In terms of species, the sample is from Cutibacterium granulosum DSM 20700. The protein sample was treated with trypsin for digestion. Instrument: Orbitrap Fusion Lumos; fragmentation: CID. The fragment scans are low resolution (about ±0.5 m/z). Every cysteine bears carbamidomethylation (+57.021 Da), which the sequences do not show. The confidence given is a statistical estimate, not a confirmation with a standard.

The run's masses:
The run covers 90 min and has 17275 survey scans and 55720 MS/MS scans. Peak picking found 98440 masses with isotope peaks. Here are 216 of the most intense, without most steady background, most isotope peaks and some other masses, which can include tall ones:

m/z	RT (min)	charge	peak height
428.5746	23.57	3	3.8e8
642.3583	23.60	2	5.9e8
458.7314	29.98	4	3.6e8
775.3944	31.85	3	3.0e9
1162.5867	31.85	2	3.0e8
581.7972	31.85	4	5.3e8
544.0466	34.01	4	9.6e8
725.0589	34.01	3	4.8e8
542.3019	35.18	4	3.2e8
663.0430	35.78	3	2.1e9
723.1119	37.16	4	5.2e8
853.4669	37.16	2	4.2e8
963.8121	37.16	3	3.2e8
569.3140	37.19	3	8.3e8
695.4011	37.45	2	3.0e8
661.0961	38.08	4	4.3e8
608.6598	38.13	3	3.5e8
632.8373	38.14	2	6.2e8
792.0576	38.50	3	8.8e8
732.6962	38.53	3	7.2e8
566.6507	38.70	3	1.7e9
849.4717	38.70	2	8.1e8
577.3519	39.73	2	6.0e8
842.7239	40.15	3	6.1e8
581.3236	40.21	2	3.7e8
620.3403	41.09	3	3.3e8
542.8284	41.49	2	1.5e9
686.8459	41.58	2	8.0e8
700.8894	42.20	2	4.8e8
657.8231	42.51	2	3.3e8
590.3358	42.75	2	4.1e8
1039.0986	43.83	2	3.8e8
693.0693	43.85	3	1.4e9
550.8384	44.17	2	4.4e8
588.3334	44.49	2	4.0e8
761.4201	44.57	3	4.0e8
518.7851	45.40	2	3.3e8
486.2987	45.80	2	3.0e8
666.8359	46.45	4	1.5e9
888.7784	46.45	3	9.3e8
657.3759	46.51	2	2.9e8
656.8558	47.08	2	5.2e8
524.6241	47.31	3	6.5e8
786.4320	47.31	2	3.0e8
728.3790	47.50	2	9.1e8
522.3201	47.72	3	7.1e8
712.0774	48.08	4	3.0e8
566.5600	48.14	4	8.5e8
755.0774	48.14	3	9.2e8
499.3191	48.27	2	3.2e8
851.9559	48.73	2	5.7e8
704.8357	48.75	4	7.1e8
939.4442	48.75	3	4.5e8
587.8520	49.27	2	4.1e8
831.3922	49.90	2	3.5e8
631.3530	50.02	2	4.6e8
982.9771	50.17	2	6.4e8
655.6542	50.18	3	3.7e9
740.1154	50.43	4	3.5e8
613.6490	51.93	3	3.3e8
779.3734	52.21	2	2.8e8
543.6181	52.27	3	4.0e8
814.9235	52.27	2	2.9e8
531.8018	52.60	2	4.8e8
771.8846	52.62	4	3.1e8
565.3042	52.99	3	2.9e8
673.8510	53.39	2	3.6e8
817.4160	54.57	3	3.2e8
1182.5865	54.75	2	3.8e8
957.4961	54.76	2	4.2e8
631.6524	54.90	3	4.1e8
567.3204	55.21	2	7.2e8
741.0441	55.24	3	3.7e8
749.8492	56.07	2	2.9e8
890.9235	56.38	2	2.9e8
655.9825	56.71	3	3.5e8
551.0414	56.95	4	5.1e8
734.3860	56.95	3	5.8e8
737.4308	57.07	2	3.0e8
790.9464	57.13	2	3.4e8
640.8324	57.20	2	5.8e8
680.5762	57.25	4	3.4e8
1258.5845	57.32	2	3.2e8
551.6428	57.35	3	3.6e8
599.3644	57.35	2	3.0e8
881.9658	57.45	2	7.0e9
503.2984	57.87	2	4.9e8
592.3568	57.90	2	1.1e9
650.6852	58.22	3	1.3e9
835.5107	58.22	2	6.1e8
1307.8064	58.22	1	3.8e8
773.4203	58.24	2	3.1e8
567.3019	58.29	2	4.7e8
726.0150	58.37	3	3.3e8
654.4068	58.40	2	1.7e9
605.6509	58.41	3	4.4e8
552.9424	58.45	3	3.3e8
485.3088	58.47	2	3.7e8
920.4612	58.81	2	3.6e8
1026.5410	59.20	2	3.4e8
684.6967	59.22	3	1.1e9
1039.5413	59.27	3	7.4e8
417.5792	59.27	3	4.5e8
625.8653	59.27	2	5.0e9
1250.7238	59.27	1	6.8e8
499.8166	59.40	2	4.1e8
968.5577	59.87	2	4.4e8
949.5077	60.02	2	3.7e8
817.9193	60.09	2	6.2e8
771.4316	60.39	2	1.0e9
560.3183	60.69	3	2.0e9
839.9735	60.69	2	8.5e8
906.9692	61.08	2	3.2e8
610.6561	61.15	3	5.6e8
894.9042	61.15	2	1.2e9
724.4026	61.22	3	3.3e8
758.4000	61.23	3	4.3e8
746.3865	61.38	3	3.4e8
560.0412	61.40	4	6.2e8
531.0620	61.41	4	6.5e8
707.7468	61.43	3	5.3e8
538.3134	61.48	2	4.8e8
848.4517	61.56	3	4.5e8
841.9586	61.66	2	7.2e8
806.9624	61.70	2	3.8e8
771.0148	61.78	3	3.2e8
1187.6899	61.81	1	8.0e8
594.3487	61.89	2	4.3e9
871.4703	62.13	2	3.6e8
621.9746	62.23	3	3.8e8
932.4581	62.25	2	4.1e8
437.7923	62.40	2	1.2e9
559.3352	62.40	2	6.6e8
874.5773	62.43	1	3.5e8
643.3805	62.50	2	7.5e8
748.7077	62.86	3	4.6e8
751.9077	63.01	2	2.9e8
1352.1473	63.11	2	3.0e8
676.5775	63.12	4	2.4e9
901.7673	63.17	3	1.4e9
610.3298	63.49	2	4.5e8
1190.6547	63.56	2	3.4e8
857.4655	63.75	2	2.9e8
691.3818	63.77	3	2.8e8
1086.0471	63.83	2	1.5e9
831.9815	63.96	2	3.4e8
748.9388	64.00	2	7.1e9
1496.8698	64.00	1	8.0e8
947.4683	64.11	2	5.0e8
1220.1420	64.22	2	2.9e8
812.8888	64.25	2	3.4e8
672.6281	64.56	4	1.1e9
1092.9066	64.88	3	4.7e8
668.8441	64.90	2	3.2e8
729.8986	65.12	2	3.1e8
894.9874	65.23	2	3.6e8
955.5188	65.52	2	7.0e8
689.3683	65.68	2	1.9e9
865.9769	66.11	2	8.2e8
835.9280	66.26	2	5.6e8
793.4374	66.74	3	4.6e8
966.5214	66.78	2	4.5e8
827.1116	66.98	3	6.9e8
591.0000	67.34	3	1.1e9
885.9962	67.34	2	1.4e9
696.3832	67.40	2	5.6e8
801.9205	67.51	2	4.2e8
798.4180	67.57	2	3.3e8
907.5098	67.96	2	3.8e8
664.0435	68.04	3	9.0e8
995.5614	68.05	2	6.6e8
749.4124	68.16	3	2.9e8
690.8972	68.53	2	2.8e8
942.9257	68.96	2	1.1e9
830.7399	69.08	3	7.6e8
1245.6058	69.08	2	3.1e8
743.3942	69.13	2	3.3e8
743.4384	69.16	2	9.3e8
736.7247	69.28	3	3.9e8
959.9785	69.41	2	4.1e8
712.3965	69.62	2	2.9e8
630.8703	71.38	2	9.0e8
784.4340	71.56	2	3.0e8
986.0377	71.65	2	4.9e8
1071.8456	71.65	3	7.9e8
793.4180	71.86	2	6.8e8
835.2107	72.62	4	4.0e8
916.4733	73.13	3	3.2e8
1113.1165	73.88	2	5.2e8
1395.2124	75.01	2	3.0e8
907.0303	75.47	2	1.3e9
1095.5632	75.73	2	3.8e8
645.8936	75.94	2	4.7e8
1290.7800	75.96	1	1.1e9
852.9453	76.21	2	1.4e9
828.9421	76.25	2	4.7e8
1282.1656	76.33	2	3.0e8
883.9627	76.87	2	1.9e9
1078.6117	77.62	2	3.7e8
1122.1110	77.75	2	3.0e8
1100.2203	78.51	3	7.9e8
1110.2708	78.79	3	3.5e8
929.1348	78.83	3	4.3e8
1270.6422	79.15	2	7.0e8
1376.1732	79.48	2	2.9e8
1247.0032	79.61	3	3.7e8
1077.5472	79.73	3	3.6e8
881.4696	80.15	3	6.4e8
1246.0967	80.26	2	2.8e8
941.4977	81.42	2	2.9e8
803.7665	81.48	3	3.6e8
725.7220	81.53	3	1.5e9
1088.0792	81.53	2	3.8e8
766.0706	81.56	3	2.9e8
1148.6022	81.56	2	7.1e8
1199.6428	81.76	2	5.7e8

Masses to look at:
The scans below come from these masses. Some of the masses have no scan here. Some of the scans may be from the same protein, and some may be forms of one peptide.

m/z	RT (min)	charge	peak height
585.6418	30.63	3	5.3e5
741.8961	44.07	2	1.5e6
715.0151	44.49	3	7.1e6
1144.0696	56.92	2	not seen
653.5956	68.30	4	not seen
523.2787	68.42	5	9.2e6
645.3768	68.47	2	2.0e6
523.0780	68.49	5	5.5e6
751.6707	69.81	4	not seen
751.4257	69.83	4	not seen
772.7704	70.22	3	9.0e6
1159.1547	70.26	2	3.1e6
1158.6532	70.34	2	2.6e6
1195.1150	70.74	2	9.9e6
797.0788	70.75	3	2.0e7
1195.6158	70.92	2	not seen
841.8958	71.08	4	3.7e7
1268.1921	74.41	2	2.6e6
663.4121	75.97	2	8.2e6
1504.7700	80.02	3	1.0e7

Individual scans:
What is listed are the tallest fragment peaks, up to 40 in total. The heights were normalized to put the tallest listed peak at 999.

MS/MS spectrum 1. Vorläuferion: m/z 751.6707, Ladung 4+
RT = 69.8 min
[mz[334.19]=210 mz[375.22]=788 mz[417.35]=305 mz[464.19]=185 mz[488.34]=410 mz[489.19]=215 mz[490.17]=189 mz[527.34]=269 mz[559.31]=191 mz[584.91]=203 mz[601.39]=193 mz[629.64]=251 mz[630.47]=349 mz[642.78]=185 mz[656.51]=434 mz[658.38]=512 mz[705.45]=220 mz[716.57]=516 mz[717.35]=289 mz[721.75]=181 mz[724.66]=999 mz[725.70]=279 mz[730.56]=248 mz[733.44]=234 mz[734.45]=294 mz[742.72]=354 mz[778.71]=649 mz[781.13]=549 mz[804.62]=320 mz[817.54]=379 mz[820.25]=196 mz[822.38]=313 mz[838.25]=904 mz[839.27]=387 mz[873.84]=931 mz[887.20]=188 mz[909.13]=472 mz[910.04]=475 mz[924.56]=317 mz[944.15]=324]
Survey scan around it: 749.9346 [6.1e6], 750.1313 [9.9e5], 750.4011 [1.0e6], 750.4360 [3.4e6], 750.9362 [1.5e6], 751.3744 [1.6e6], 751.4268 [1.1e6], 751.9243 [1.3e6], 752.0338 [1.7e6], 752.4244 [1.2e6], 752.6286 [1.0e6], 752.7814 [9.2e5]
Ions assigned: {"334.19": "b(3)+", "559.31": "b(5)+ or y(16)+++", "629.64": "b(12)++", "724.66": "y(14)++", "778.71": "b(15)++", "781.13": "y(15)++", "820.25": "y(8)-H2O+", "838.25": "y(8)+", "839.27": "y(8)+ iso1", "873.84": "y(17)++", "909.13": "y(9)+ or y(18)++"}
Matches:
1) YVAPQKVEASLAAN(+0.98)IPLLSQAVVLGEGHK, long shot
2) YVAPQKVEASLAANIPLLSQ(+0.98)AVVLGEGHK, long shot
3) YVAPQKVEASLAANIPLLSQAVVLGEGHK as its M+1 isotope, long shot
From: AMP-dependent synthetase (L860_02660, A0A9X5LV91), if the peptide is right

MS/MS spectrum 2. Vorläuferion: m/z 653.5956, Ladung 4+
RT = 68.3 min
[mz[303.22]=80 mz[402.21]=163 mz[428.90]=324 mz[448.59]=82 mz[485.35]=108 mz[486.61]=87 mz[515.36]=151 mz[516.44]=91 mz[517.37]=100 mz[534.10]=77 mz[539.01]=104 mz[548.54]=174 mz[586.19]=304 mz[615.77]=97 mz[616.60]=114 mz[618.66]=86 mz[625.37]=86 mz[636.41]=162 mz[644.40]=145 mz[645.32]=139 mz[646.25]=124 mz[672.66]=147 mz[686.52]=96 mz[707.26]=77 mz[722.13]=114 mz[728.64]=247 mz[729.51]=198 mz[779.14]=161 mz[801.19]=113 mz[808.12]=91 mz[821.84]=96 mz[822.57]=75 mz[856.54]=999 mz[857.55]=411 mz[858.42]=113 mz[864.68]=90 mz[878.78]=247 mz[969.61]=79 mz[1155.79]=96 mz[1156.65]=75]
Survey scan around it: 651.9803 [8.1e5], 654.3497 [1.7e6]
Ions assigned: {"428.90": "y(8)++", "485.35": "y(9)++", "486.61": "b(13)+++", "548.54": "b(14)+++", "586.19": "b(15)+++", "615.77": "b(11)++", "618.66": "b(16)+++", "672.66": "b(12)++", "707.26": "b(6)+", "821.84": "b(14)++", "856.54": "y(8)+", "857.55": "y(8)+ iso1", "878.78": "b(15)++", "969.61": "y(9)+", "1155.79": "y(10)+", "1156.65": "y(10)+ iso1"}
Matches:
1) HGDFLHLGDTHLLWLPLSHAFGK, very likely
From: AMP-dependent synthetase (L860_02660, A0A9X5LV91)

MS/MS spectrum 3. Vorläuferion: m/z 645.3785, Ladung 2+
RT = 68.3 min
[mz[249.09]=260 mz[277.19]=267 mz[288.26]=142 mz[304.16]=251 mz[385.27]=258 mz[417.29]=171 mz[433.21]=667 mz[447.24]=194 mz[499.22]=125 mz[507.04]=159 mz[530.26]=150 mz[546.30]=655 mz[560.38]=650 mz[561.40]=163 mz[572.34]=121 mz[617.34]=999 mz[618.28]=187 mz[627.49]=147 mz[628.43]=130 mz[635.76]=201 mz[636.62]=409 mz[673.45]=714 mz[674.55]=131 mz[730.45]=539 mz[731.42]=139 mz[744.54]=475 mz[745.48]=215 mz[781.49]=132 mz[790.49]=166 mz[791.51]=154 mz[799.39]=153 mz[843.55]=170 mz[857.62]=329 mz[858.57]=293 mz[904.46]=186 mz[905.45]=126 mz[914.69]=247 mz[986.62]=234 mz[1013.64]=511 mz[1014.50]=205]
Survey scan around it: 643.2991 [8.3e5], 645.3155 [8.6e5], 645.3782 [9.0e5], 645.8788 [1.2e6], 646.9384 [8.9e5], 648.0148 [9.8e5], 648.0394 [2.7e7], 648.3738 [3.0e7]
Ions assigned: {"249.09": "a(2)+", "277.19": "b(2)+", "304.16": "y(2)+", "433.21": "y(3)+", "447.24": "b(4)+", "546.30": "y(4)+", "560.38": "b(5)+", "561.40": "b(5)+ iso1", "617.34": "y(5)+", "618.28": "y(5)+ iso1", "636.62": "precursor-H2O++", "673.45": "b(6)+", "674.55": "b(6)+ iso1", "730.45": "y(6)+", "731.42": "y(6)+ iso1", "744.54": "b(7)+", "745.48": "b(7)+ iso1", "843.55": "y(7)+", "857.62": "b(8)+", "914.69": "y(8)+", "986.62": "b(9)+", "1013.64": "y(9)+", "1014.50": "y(9)+ iso1"}
Matches:
1) YIVALLALEER, near certain
From: AMP-dependent synthetase (L860_02660, A0A9X5LV91)

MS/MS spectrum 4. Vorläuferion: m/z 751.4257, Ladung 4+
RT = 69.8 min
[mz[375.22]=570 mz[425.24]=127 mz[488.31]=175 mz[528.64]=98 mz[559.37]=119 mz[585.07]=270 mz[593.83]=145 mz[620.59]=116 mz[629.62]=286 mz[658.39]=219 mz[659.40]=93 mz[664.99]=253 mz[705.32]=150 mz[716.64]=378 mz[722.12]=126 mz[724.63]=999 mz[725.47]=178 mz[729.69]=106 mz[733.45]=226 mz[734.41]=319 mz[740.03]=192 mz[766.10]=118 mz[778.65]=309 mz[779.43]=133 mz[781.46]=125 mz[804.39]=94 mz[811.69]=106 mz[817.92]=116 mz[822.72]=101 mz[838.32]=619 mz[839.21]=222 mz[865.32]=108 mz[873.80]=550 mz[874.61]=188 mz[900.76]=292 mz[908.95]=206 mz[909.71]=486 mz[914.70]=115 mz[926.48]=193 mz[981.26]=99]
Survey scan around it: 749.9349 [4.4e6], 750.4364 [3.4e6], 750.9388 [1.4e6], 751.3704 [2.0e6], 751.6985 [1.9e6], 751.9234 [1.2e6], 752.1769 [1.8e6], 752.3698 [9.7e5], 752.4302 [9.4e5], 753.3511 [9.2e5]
Ions assigned: {"559.37": "b(5)+", "593.83": "b(11)++", "629.62": "b(12)++", "664.99": "b(13)++", "722.12": "b(14)++", "724.63": "y(14)++", "740.03": "y(22)+++", "778.65": "b(15)++", "838.32": "y(8)+ or y(16)++", "873.80": "y(17)++", "908.95": "y(18)++"}
Matches:
1) YVAPQKVEASLAANIPLLSQAVVLGEGHK, very likely
From: AMP-dependent synthetase (L860_02660, A0A9X5LV91)

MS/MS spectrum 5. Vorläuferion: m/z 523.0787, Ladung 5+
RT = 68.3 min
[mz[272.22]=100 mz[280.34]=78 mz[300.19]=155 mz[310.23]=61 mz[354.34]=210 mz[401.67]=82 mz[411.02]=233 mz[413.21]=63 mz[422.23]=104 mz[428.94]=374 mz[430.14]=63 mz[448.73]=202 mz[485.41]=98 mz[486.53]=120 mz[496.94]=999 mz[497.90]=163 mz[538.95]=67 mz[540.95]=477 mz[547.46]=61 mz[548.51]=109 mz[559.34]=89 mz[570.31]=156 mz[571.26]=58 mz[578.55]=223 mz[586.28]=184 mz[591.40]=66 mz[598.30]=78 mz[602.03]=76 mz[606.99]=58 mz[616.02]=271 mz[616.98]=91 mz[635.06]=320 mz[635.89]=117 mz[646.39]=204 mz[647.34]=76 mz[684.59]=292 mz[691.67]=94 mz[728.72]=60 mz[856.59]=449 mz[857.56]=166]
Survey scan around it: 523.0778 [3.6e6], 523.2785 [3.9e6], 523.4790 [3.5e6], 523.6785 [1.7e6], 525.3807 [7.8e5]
The same neutral mass as scan 2, at another charge and at about the same time. Shared peaks include scan 2's b(11)++, b(13)+++, b(14)+++, b(15)+++, y(8)+, y(8)++ and y(9)++.
Ions assigned: {"280.34": "y(5)++", "310.23": "b(3)+", "354.34": "b(6)++", "411.02": "b(7)++ or b(11)+++", "422.23": "y(4)+", "428.94": "y(8)++", "448.73": "b(12)+++", "485.41": "y(9)++", "486.53": "b(13)+++", "496.94": "b(9)++", "540.95": "y(14)+++", "547.46": "b(10)++", "548.51": "b(14)+++", "559.34": "y(5)+", "570.31": "b(5)+", "571.26": "b(5)+ iso1", "578.55": "y(10)++", "586.28": "b(15)+++", "598.30": "y(16)+++", "606.99": "b(11)-H2O++", "616.02": "b(11)++", "635.06": "y(11)++", "646.39": "y(6)+", "647.34": "y(6)+ iso1", "691.67": "y(12)++", "856.59": "y(8)+", "857.56": "y(8)+ iso1"}
Matches:
1) HGDFLHLGDTHLLWLPLSHAFGK, near certain
From: AMP-dependent synthetase (L860_02660, A0A9X5LV91)

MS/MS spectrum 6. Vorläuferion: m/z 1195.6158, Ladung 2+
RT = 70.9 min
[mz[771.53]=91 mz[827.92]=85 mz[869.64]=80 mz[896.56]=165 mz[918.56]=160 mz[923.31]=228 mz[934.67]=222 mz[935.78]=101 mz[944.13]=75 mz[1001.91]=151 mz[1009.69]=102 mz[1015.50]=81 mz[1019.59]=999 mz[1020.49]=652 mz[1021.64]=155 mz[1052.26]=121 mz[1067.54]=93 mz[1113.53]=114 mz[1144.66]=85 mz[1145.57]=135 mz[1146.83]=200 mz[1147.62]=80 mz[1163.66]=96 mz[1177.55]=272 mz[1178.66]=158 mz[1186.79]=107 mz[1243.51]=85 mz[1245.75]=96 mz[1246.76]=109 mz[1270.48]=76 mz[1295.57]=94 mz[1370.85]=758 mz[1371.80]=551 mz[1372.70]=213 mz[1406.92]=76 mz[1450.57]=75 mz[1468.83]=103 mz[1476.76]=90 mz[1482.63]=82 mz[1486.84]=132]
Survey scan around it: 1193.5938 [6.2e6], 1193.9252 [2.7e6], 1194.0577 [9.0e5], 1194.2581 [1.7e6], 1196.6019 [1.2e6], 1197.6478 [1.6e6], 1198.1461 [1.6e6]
Ions assigned: {"918.56": "y(9)+", "934.67": "y(17)++", "1019.59": "b(9)+", "1020.49": "b(9)+ iso1", "1144.66": "y(11)+", "1245.75": "b(11)+", "1370.85": "y(13)+", "1371.80": "y(13)+ iso1", "1468.83": "y(14)-NH3+"}
Matches:
1) ATYADLIRDPELIAAMQAGVDR as its M+1 isotope, toss-up
From: AMP-dependent synthetase (L860_02660, A0A9X5LV91), if the peptide is right

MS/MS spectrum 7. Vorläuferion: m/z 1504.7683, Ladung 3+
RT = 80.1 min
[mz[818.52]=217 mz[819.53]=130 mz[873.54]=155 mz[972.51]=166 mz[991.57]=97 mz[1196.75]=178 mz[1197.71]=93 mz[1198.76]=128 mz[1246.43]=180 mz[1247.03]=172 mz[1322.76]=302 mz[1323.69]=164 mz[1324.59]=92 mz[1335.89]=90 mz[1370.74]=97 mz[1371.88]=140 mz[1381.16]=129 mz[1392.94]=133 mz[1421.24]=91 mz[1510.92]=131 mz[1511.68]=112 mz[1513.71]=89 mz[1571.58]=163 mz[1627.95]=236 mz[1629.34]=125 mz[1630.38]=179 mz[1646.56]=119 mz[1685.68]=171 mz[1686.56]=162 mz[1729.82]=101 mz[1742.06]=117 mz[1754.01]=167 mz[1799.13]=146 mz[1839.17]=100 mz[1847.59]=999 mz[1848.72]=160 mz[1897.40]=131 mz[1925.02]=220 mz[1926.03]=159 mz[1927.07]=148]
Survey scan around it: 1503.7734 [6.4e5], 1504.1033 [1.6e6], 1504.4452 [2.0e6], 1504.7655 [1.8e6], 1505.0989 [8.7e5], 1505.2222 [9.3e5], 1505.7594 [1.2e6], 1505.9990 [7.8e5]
Ions assigned: no assignments
Matches: unassigned

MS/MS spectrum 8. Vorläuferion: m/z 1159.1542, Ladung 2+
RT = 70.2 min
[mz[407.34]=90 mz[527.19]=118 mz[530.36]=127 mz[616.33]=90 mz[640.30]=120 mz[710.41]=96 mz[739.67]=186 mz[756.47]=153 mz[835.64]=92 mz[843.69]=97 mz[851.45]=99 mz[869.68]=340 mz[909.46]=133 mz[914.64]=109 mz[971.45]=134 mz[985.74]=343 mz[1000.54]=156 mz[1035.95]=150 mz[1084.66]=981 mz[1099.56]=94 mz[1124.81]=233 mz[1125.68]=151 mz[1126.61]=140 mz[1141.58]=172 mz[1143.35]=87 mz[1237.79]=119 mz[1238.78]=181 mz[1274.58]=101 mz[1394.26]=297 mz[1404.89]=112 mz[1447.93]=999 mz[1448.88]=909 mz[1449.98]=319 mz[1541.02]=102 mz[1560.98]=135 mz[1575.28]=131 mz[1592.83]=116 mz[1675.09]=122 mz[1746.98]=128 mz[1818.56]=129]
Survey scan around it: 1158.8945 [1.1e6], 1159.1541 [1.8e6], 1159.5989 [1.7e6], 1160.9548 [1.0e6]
Ions assigned: {"527.19": "y(5)+", "640.30": "y(6)+", "739.67": "y(7)+", "756.47": "b(8)+", "851.45": "b(9)-H2O+", "869.68": "b(9)+", "909.46": "y(9)+", "1124.81": "y(11)+", "1125.68": "y(11)+ iso1", "1237.79": "y(12)+", "1447.93": "y(14)+", "1448.88": "y(14)+ iso1", "1560.98": "y(15)+", "1675.09": "y(16)+"}
Matches:
1) VEASLAANIPLLSQAVVLGEGHK as its M+1 isotope, very likely
From: AMP-dependent synthetase (L860_02660, A0A9X5LV91)

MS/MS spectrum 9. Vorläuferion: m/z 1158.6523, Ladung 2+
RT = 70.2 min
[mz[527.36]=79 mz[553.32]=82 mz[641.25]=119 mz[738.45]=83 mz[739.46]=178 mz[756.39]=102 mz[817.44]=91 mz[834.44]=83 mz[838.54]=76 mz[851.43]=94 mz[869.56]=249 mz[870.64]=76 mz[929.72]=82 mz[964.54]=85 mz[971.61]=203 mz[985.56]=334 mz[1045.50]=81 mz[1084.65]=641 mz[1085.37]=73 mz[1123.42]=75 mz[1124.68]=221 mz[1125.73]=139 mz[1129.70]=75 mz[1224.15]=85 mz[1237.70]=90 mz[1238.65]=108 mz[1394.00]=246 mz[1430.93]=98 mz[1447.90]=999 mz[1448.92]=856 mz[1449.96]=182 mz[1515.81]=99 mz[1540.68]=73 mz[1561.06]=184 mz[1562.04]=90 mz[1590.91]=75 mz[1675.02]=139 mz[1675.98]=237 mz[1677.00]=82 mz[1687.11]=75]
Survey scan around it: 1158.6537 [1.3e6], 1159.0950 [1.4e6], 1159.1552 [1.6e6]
Ions assigned: {"527.36": "y(5)+", "553.32": "b(6)-H2O+", "738.45": "b(8)-H2O+", "739.46": "y(7)+ or b(8)-NH3+", "756.39": "b(8)+", "838.54": "y(8)+", "851.43": "b(9)-H2O+", "869.56": "b(9)+", "870.64": "b(9)+ iso1", "1124.68": "y(11)+", "1125.73": "y(11)+ iso1", "1237.70": "y(12)+", "1430.93": "y(14)-NH3+", "1447.90": "y(14)+", "1448.92": "y(14)+ iso1", "1561.06": "y(15)+", "1562.04": "y(15)+ iso1", "1675.02": "y(16)+"}
Matches:
1) VEASLAANIPLLSQAVVLGEGHK, very likely
From: AMP-dependent synthetase (L860_02660, A0A9X5LV91)

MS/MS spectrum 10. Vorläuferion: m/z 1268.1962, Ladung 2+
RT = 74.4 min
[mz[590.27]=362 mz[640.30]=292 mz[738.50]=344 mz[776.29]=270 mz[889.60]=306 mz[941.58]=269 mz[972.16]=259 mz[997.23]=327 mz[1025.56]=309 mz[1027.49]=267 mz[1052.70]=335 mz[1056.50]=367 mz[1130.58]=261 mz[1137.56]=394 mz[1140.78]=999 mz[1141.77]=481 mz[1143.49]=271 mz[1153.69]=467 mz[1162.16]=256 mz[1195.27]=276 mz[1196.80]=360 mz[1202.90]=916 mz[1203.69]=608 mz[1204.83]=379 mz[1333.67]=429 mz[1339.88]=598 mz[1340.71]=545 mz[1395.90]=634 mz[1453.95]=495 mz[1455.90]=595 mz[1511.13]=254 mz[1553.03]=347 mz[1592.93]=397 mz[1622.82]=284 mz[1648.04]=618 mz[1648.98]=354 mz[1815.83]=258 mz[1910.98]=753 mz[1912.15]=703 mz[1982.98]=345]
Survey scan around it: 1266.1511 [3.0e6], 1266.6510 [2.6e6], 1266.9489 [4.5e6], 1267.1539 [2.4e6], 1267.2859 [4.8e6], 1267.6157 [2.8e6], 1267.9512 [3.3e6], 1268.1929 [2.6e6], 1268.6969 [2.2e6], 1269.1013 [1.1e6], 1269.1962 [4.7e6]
Ions assigned: no assignments
Matches: no peptide assigned

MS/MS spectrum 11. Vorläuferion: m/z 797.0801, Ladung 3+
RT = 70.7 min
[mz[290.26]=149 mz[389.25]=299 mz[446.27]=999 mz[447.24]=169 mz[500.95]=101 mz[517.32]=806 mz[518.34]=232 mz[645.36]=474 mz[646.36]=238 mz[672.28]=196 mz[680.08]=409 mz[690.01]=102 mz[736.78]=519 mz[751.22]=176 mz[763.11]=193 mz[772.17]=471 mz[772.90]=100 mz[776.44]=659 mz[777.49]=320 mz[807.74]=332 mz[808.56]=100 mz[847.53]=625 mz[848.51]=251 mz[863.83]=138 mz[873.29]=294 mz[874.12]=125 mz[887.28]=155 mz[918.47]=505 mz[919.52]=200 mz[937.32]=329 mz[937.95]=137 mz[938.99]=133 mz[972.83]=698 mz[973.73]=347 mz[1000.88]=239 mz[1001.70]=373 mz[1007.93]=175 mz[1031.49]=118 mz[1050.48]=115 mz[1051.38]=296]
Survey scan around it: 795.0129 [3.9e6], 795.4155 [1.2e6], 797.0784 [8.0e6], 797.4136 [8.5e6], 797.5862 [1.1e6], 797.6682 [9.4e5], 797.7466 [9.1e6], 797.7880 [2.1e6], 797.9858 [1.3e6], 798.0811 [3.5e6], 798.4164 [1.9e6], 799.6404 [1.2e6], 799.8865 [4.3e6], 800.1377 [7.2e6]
Ions assigned: {"290.26": "y(2)+", "389.25": "y(3)+", "446.27": "y(4)+", "447.24": "y(4)+ iso1", "517.32": "y(5)+", "518.34": "y(5)+ iso1", "645.36": "y(6)+", "646.36": "y(6)+ iso1", "680.08": "b(12)++", "736.78": "b(13)++", "763.11": "b(14)-H2O++", "772.17": "b(14)++", "776.44": "y(7)+", "777.49": "y(7)+ iso1", "807.74": "b(15)++", "847.53": "y(8)+", "848.51": "y(8)+ iso1", "873.29": "b(16)++", "918.47": "y(9)+", "919.52": "y(9)+ iso1", "937.32": "b(17)++", "972.83": "b(18)++", "1000.88": "b(19)++", "1031.49": "y(10)+", "1050.48": "b(20)++"}
Matches:
1) ATYADLIRDPELIAAMQAGVDR, very likely
From: AMP-dependent synthetase (L860_02660, A0A9X5LV91)

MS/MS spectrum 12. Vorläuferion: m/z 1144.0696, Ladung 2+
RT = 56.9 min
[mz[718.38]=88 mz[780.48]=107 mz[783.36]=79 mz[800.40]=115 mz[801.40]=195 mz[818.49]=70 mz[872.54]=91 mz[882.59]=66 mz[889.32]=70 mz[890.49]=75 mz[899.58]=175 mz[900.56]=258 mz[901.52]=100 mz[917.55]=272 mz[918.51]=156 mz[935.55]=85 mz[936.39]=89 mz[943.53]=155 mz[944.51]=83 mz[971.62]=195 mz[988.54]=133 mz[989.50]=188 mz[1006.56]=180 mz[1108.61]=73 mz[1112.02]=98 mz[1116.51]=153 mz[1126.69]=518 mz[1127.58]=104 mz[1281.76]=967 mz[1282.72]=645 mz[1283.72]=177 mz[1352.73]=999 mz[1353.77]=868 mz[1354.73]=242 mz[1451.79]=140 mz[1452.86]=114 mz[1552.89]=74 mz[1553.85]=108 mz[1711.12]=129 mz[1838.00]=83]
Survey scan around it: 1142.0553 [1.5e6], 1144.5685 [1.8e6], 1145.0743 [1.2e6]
Ions assigned: {"718.38": "b(7)-NH3+", "780.48": "y(7)+", "818.49": "b(8)-H2O+", "917.55": "b(9)-H2O+", "935.55": "b(9)+", "943.53": "y(8)+", "944.51": "y(8)+ iso1", "988.54": "b(10)-H2O+", "989.50": "b(10)-NH3+", "1006.56": "b(10)+", "1281.76": "y(11)+", "1282.72": "y(11)+ iso1", "1352.73": "y(12)+", "1353.77": "y(12)+ iso1", "1451.79": "y(13)+", "1452.86": "y(13)+ iso1", "1552.89": "y(14)+", "1711.12": "y(16)+"}
Matches:
1) VTVNYGTTVAPLQYSEISCGK, very likely
From: Secreted protein (H641_07372, U1F9U7)

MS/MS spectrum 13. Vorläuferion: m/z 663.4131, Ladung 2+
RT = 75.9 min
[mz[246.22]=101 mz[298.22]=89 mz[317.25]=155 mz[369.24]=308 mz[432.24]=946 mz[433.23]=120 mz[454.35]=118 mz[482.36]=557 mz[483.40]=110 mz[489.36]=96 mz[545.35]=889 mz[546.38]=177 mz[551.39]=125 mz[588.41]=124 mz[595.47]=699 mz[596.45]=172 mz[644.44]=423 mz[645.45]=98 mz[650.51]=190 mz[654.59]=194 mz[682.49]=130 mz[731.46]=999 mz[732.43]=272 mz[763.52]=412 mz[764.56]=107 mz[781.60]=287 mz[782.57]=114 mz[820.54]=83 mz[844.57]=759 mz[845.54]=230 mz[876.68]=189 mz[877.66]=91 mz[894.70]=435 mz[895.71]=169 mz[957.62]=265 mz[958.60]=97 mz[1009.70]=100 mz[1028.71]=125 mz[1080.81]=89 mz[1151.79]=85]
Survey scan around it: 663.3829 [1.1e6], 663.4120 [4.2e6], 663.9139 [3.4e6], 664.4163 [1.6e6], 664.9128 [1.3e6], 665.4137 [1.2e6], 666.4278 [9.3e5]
Ions assigned: {"246.22": "y(2)+", "298.22": "b(3)+", "317.25": "y(3)+", "369.24": "b(4)+", "432.24": "y(4)+", "433.23": "y(4)+ iso1", "454.35": "a(5)+", "482.36": "b(5)+", "483.40": "b(5)+ iso1", "545.35": "y(5)+", "546.38": "y(5)+ iso1", "595.47": "b(6)+", "596.45": "b(6)+ iso1", "644.44": "y(6)+", "645.45": "y(6)+ iso1", "654.59": "precursor-H2O++", "682.49": "b(7)+", "731.46": "y(7)+", "732.43": "y(7)+ iso1", "763.52": "b(8)-H2O+", "764.56": "b(8)-H2O+ iso1", "781.60": "b(8)+", "782.57": "b(8)+ iso1", "844.57": "y(8)+", "845.54": "y(8)+ iso1", "876.68": "b(9)-H2O+", "877.66": "b(9)-H2O+ iso1", "894.70": "b(9)+", "895.71": "b(9)+ iso1", "957.62": "y(9)+", "958.60": "y(9)+ iso1", "1009.70": "b(10)+", "1028.71": "y(10)+", "1080.81": "b(11)+", "1151.79": "b(12)+"}
Matches:
1) LALAILSVLDAAR, near certain
From: Holliday junction branch migration complex subunit RuvA (ruvA, U1GIV3)

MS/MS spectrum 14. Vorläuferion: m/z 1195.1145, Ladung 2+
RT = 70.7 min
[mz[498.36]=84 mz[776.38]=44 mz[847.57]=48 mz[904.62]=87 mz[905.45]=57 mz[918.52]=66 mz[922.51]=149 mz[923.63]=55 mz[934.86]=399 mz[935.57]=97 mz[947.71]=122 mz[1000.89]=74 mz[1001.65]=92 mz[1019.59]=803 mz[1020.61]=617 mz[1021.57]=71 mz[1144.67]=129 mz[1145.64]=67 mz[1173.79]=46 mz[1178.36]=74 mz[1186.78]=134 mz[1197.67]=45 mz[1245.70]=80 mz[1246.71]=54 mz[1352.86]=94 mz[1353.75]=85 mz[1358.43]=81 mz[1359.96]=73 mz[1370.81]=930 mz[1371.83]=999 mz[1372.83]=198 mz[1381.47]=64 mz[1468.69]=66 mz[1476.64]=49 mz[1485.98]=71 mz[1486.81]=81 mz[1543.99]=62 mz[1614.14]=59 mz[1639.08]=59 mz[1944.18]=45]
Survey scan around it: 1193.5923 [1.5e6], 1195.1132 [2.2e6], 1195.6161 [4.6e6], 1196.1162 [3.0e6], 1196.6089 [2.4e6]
Same neutral mass as scan 11, at another charge and at about the same time. The peaks in common include that scan's y(7)+, y(8)+ and y(9)+.
Ions assigned: {"776.38": "y(7)+", "847.57": "y(8)+", "904.62": "b(8)+", "905.45": "b(8)+ iso1", "918.52": "y(9)+", "934.86": "y(17)++", "1001.65": "b(9)-H2O+", "1019.59": "b(9)+", "1020.61": "b(9)+ iso1", "1144.67": "y(11)+", "1145.64": "y(11)+ iso1", "1245.70": "b(11)+", "1246.71": "b(11)+ iso1", "1352.86": "y(13)-H2O+", "1370.81": "y(13)+", "1371.83": "y(13)+ iso1", "1468.69": "y(14)-NH3+", "1485.98": "y(14)+", "1486.81": "y(14)+ iso1", "1944.18": "b(18)+"}
Matches:
1) ATYADLIRDPELIAAMQAGVDR, very likely
From: AMP-dependent synthetase (L860_02660, A0A9X5LV91)

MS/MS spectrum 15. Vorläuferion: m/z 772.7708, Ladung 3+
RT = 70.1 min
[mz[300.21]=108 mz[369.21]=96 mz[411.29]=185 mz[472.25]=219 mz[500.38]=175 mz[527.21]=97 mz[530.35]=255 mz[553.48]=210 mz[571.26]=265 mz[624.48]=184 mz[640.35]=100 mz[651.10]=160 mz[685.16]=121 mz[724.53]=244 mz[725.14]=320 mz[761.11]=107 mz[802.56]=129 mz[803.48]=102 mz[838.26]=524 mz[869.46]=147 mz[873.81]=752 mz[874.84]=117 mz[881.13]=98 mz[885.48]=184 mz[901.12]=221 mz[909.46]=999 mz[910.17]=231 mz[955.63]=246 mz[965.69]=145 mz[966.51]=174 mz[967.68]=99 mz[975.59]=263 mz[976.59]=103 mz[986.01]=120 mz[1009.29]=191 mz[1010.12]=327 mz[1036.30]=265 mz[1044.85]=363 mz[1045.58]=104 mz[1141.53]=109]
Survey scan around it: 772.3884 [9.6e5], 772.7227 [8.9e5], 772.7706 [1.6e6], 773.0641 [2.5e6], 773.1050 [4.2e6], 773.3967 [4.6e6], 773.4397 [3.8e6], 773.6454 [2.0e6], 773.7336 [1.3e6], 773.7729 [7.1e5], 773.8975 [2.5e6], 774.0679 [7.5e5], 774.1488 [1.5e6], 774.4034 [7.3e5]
Ions assigned: {"300.21": "b(3)+", "369.21": "b(4)-H2O+", "472.25": "a(5)+", "500.38": "b(5)+", "527.21": "y(5)+", "571.26": "b(6)+", "640.35": "y(6)+", "724.53": "y(14)++", "838.26": "y(16)++ or y(8)+", "869.46": "b(9)+", "873.81": "y(17)++", "909.46": "y(9)+", "965.69": "y(19)++", "966.51": "b(10)+", "967.68": "b(10)+ iso1", "1009.29": "y(20)++", "1044.85": "y(21)++"}
Matches:
1) VEASLAANIPLLSQAVVLGEGHK, near certain
From: AMP-dependent synthetase (L860_02660, A0A9X5LV91)

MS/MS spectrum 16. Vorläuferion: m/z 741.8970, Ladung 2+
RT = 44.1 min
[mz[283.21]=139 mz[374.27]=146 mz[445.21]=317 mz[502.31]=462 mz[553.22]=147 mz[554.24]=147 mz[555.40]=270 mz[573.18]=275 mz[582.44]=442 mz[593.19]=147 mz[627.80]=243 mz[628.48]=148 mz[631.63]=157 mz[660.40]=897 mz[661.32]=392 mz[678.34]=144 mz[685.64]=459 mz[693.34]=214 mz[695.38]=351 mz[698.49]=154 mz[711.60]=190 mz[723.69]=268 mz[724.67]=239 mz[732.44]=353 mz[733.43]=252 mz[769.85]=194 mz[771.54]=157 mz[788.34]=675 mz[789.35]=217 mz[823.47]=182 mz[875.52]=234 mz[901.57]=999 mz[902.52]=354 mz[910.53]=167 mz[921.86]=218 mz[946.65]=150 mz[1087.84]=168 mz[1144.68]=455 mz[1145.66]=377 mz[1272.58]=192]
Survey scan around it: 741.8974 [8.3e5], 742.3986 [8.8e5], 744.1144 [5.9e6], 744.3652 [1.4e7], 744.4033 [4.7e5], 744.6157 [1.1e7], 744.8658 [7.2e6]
Ions assigned: {"374.27": "y(3)+", "445.21": "y(4)+", "502.31": "y(5)+", "555.40": "y(6)-H2O+", "573.18": "y(6)+", "582.44": "b(5)+", "660.40": "y(7)+", "661.32": "y(7)+ iso1", "678.34": "b(6)-NH3+", "685.64": "y(13)++", "695.38": "b(6)+", "732.44": "precursor-H2O++", "788.34": "y(8)+", "789.35": "y(8)+ iso1", "823.47": "b(7)+", "901.57": "y(9)+", "902.52": "y(9)+ iso1", "910.53": "b(8)+", "1144.68": "y(11)+", "1145.66": "y(11)+ iso1", "1272.58": "y(12)+"}
Matches:
1) LPQGWLQSAGAAQR, near certain
From: Secreted protein (H641_07372, U1F9U7)

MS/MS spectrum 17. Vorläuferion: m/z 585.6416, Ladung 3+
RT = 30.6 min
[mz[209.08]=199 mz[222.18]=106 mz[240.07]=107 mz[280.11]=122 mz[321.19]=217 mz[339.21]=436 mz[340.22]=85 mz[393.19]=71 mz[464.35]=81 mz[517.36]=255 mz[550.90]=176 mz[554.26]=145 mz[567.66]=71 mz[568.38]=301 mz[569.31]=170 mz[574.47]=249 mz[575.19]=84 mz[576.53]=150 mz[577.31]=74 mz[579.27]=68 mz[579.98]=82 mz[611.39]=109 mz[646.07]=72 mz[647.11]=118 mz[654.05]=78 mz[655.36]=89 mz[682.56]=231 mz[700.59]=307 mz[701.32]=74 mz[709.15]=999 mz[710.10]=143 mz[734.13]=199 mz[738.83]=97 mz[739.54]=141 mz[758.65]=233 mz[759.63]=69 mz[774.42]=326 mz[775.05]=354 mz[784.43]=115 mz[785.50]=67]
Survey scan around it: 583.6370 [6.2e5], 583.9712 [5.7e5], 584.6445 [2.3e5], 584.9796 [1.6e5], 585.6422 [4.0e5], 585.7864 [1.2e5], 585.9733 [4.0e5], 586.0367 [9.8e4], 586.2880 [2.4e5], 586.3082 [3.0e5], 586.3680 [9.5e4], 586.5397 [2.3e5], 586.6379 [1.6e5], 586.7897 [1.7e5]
Ions assigned: {"222.18": "b(2)-H2O+", "240.07": "b(2)+", "321.19": "b(3)-H2O+", "339.21": "b(3)+", "393.19": "y(7)++", "550.90": "b(10)++", "554.26": "y(5)+", "579.98": "precursor-H2O+++", "655.36": "y(6)+", "709.15": "y(13)++", "758.65": "y(14)++", "784.43": "y(7)+", "785.50": "y(7)+ iso1"}
Matches:
1) (-17.03)-QKVPYTATVETGVNHK, very likely
From: Secreted protein (H641_07372, U1F9U7)

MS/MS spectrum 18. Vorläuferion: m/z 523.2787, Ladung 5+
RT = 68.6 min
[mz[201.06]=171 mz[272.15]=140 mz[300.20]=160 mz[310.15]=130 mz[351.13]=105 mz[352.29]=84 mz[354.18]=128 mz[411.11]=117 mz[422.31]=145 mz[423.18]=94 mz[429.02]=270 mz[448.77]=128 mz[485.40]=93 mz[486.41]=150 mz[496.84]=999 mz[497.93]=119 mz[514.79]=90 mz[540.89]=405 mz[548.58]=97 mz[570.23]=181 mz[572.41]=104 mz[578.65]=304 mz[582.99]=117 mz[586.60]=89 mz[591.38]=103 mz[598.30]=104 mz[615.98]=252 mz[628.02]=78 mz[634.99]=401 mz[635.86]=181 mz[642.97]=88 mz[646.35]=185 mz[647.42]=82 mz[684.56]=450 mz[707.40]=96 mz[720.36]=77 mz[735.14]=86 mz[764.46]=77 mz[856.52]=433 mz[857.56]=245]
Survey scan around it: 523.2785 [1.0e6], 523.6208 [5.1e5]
Ions assigned: {"310.15": "b(3)+", "351.13": "y(3)+", "354.18": "b(6)++", "411.11": "b(11)+++ or b(7)++", "422.31": "y(4)+", "485.40": "y(9)++", "496.84": "b(9)++", "540.89": "y(14)+++", "548.58": "b(14)+++", "570.23": "b(5)+", "578.65": "y(10)++ or y(15)+++", "598.30": "y(16)+++", "615.98": "b(11)++", "634.99": "y(11)++", "646.35": "y(6)+", "647.42": "y(6)+ iso1", "707.40": "b(6)+", "856.52": "y(8)+", "857.56": "y(8)+ iso1"}
Matches:
1) HGDFLHLGDTHLLWLPLSHAFGK as its M+1 isotope, near certain
From: AMP-dependent synthetase (L860_02660, A0A9X5LV91)

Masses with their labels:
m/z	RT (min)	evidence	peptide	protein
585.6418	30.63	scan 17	(-17.03)-QKVPYTATVETGVNHK	Secreted protein (U1F9U7)
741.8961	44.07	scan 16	LPQGWLQSAGAAQR	Secreted protein (U1F9U7)
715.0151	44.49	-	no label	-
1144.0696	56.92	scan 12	VTVNYGTTVAPLQYSEISCGK	Secreted protein (U1F9U7)
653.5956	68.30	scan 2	HGDFLHLGDTHLLWLPLSHAFGK	AMP-dependent synthetase (A0A9X5LV91)
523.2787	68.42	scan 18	HGDFLHLGDTHLLWLPLSHAFGK as its M+1 isotope	AMP-dependent synthetase (A0A9X5LV91)
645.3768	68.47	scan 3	YIVALLALEER	AMP-dependent synthetase (A0A9X5LV91)
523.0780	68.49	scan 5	HGDFLHLGDTHLLWLPLSHAFGK	AMP-dependent synthetase (A0A9X5LV91)
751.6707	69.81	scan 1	YVAPQKVEASLAAN(+0.98)IPLLSQAVVLGEGHK (only a guess)	AMP-dependent synthetase (A0A9X5LV91), if the peptide is right
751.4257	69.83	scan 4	YVAPQKVEASLAANIPLLSQAVVLGEGHK	AMP-dependent synthetase (A0A9X5LV91)
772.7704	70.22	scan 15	VEASLAANIPLLSQAVVLGEGHK	AMP-dependent synthetase (A0A9X5LV91)
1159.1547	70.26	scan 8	VEASLAANIPLLSQAVVLGEGHK as its M+1 isotope	AMP-dependent synthetase (A0A9X5LV91)
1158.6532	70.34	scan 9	VEASLAANIPLLSQAVVLGEGHK	AMP-dependent synthetase (A0A9X5LV91)
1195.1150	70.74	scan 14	ATYADLIRDPELIAAMQAGVDR	AMP-dependent synthetase (A0A9X5LV91)
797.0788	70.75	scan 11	ATYADLIRDPELIAAMQAGVDR	AMP-dependent synthetase (A0A9X5LV91)
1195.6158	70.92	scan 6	ATYADLIRDPELIAAMQAGVDR as its M+1 isotope (uncertain)	AMP-dependent synthetase (A0A9X5LV91), if the peptide is right
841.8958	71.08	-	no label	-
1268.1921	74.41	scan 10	no label	-
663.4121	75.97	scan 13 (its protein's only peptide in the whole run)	LALAILSVLDAAR	ruvA (rests on one peptide)
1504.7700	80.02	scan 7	no label	-

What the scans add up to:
- Scans 2, 3, 4, 5, 8, 9, 11, 14, 15 and 18: 5 peptides of AMP-dependent synthetase (L860_02660, A0A9X5LV91). These scans cover residues 229-251, 485-524 and 538-559 of its 617 residues. Scans 1 and 6 may belong here too.
- Scans 12, 16 and 17: 3 peptides of Secreted protein (H641_07372, U1F9U7). These scans cover residues 89-104, 331-344 and 364-384 of its 437 residues.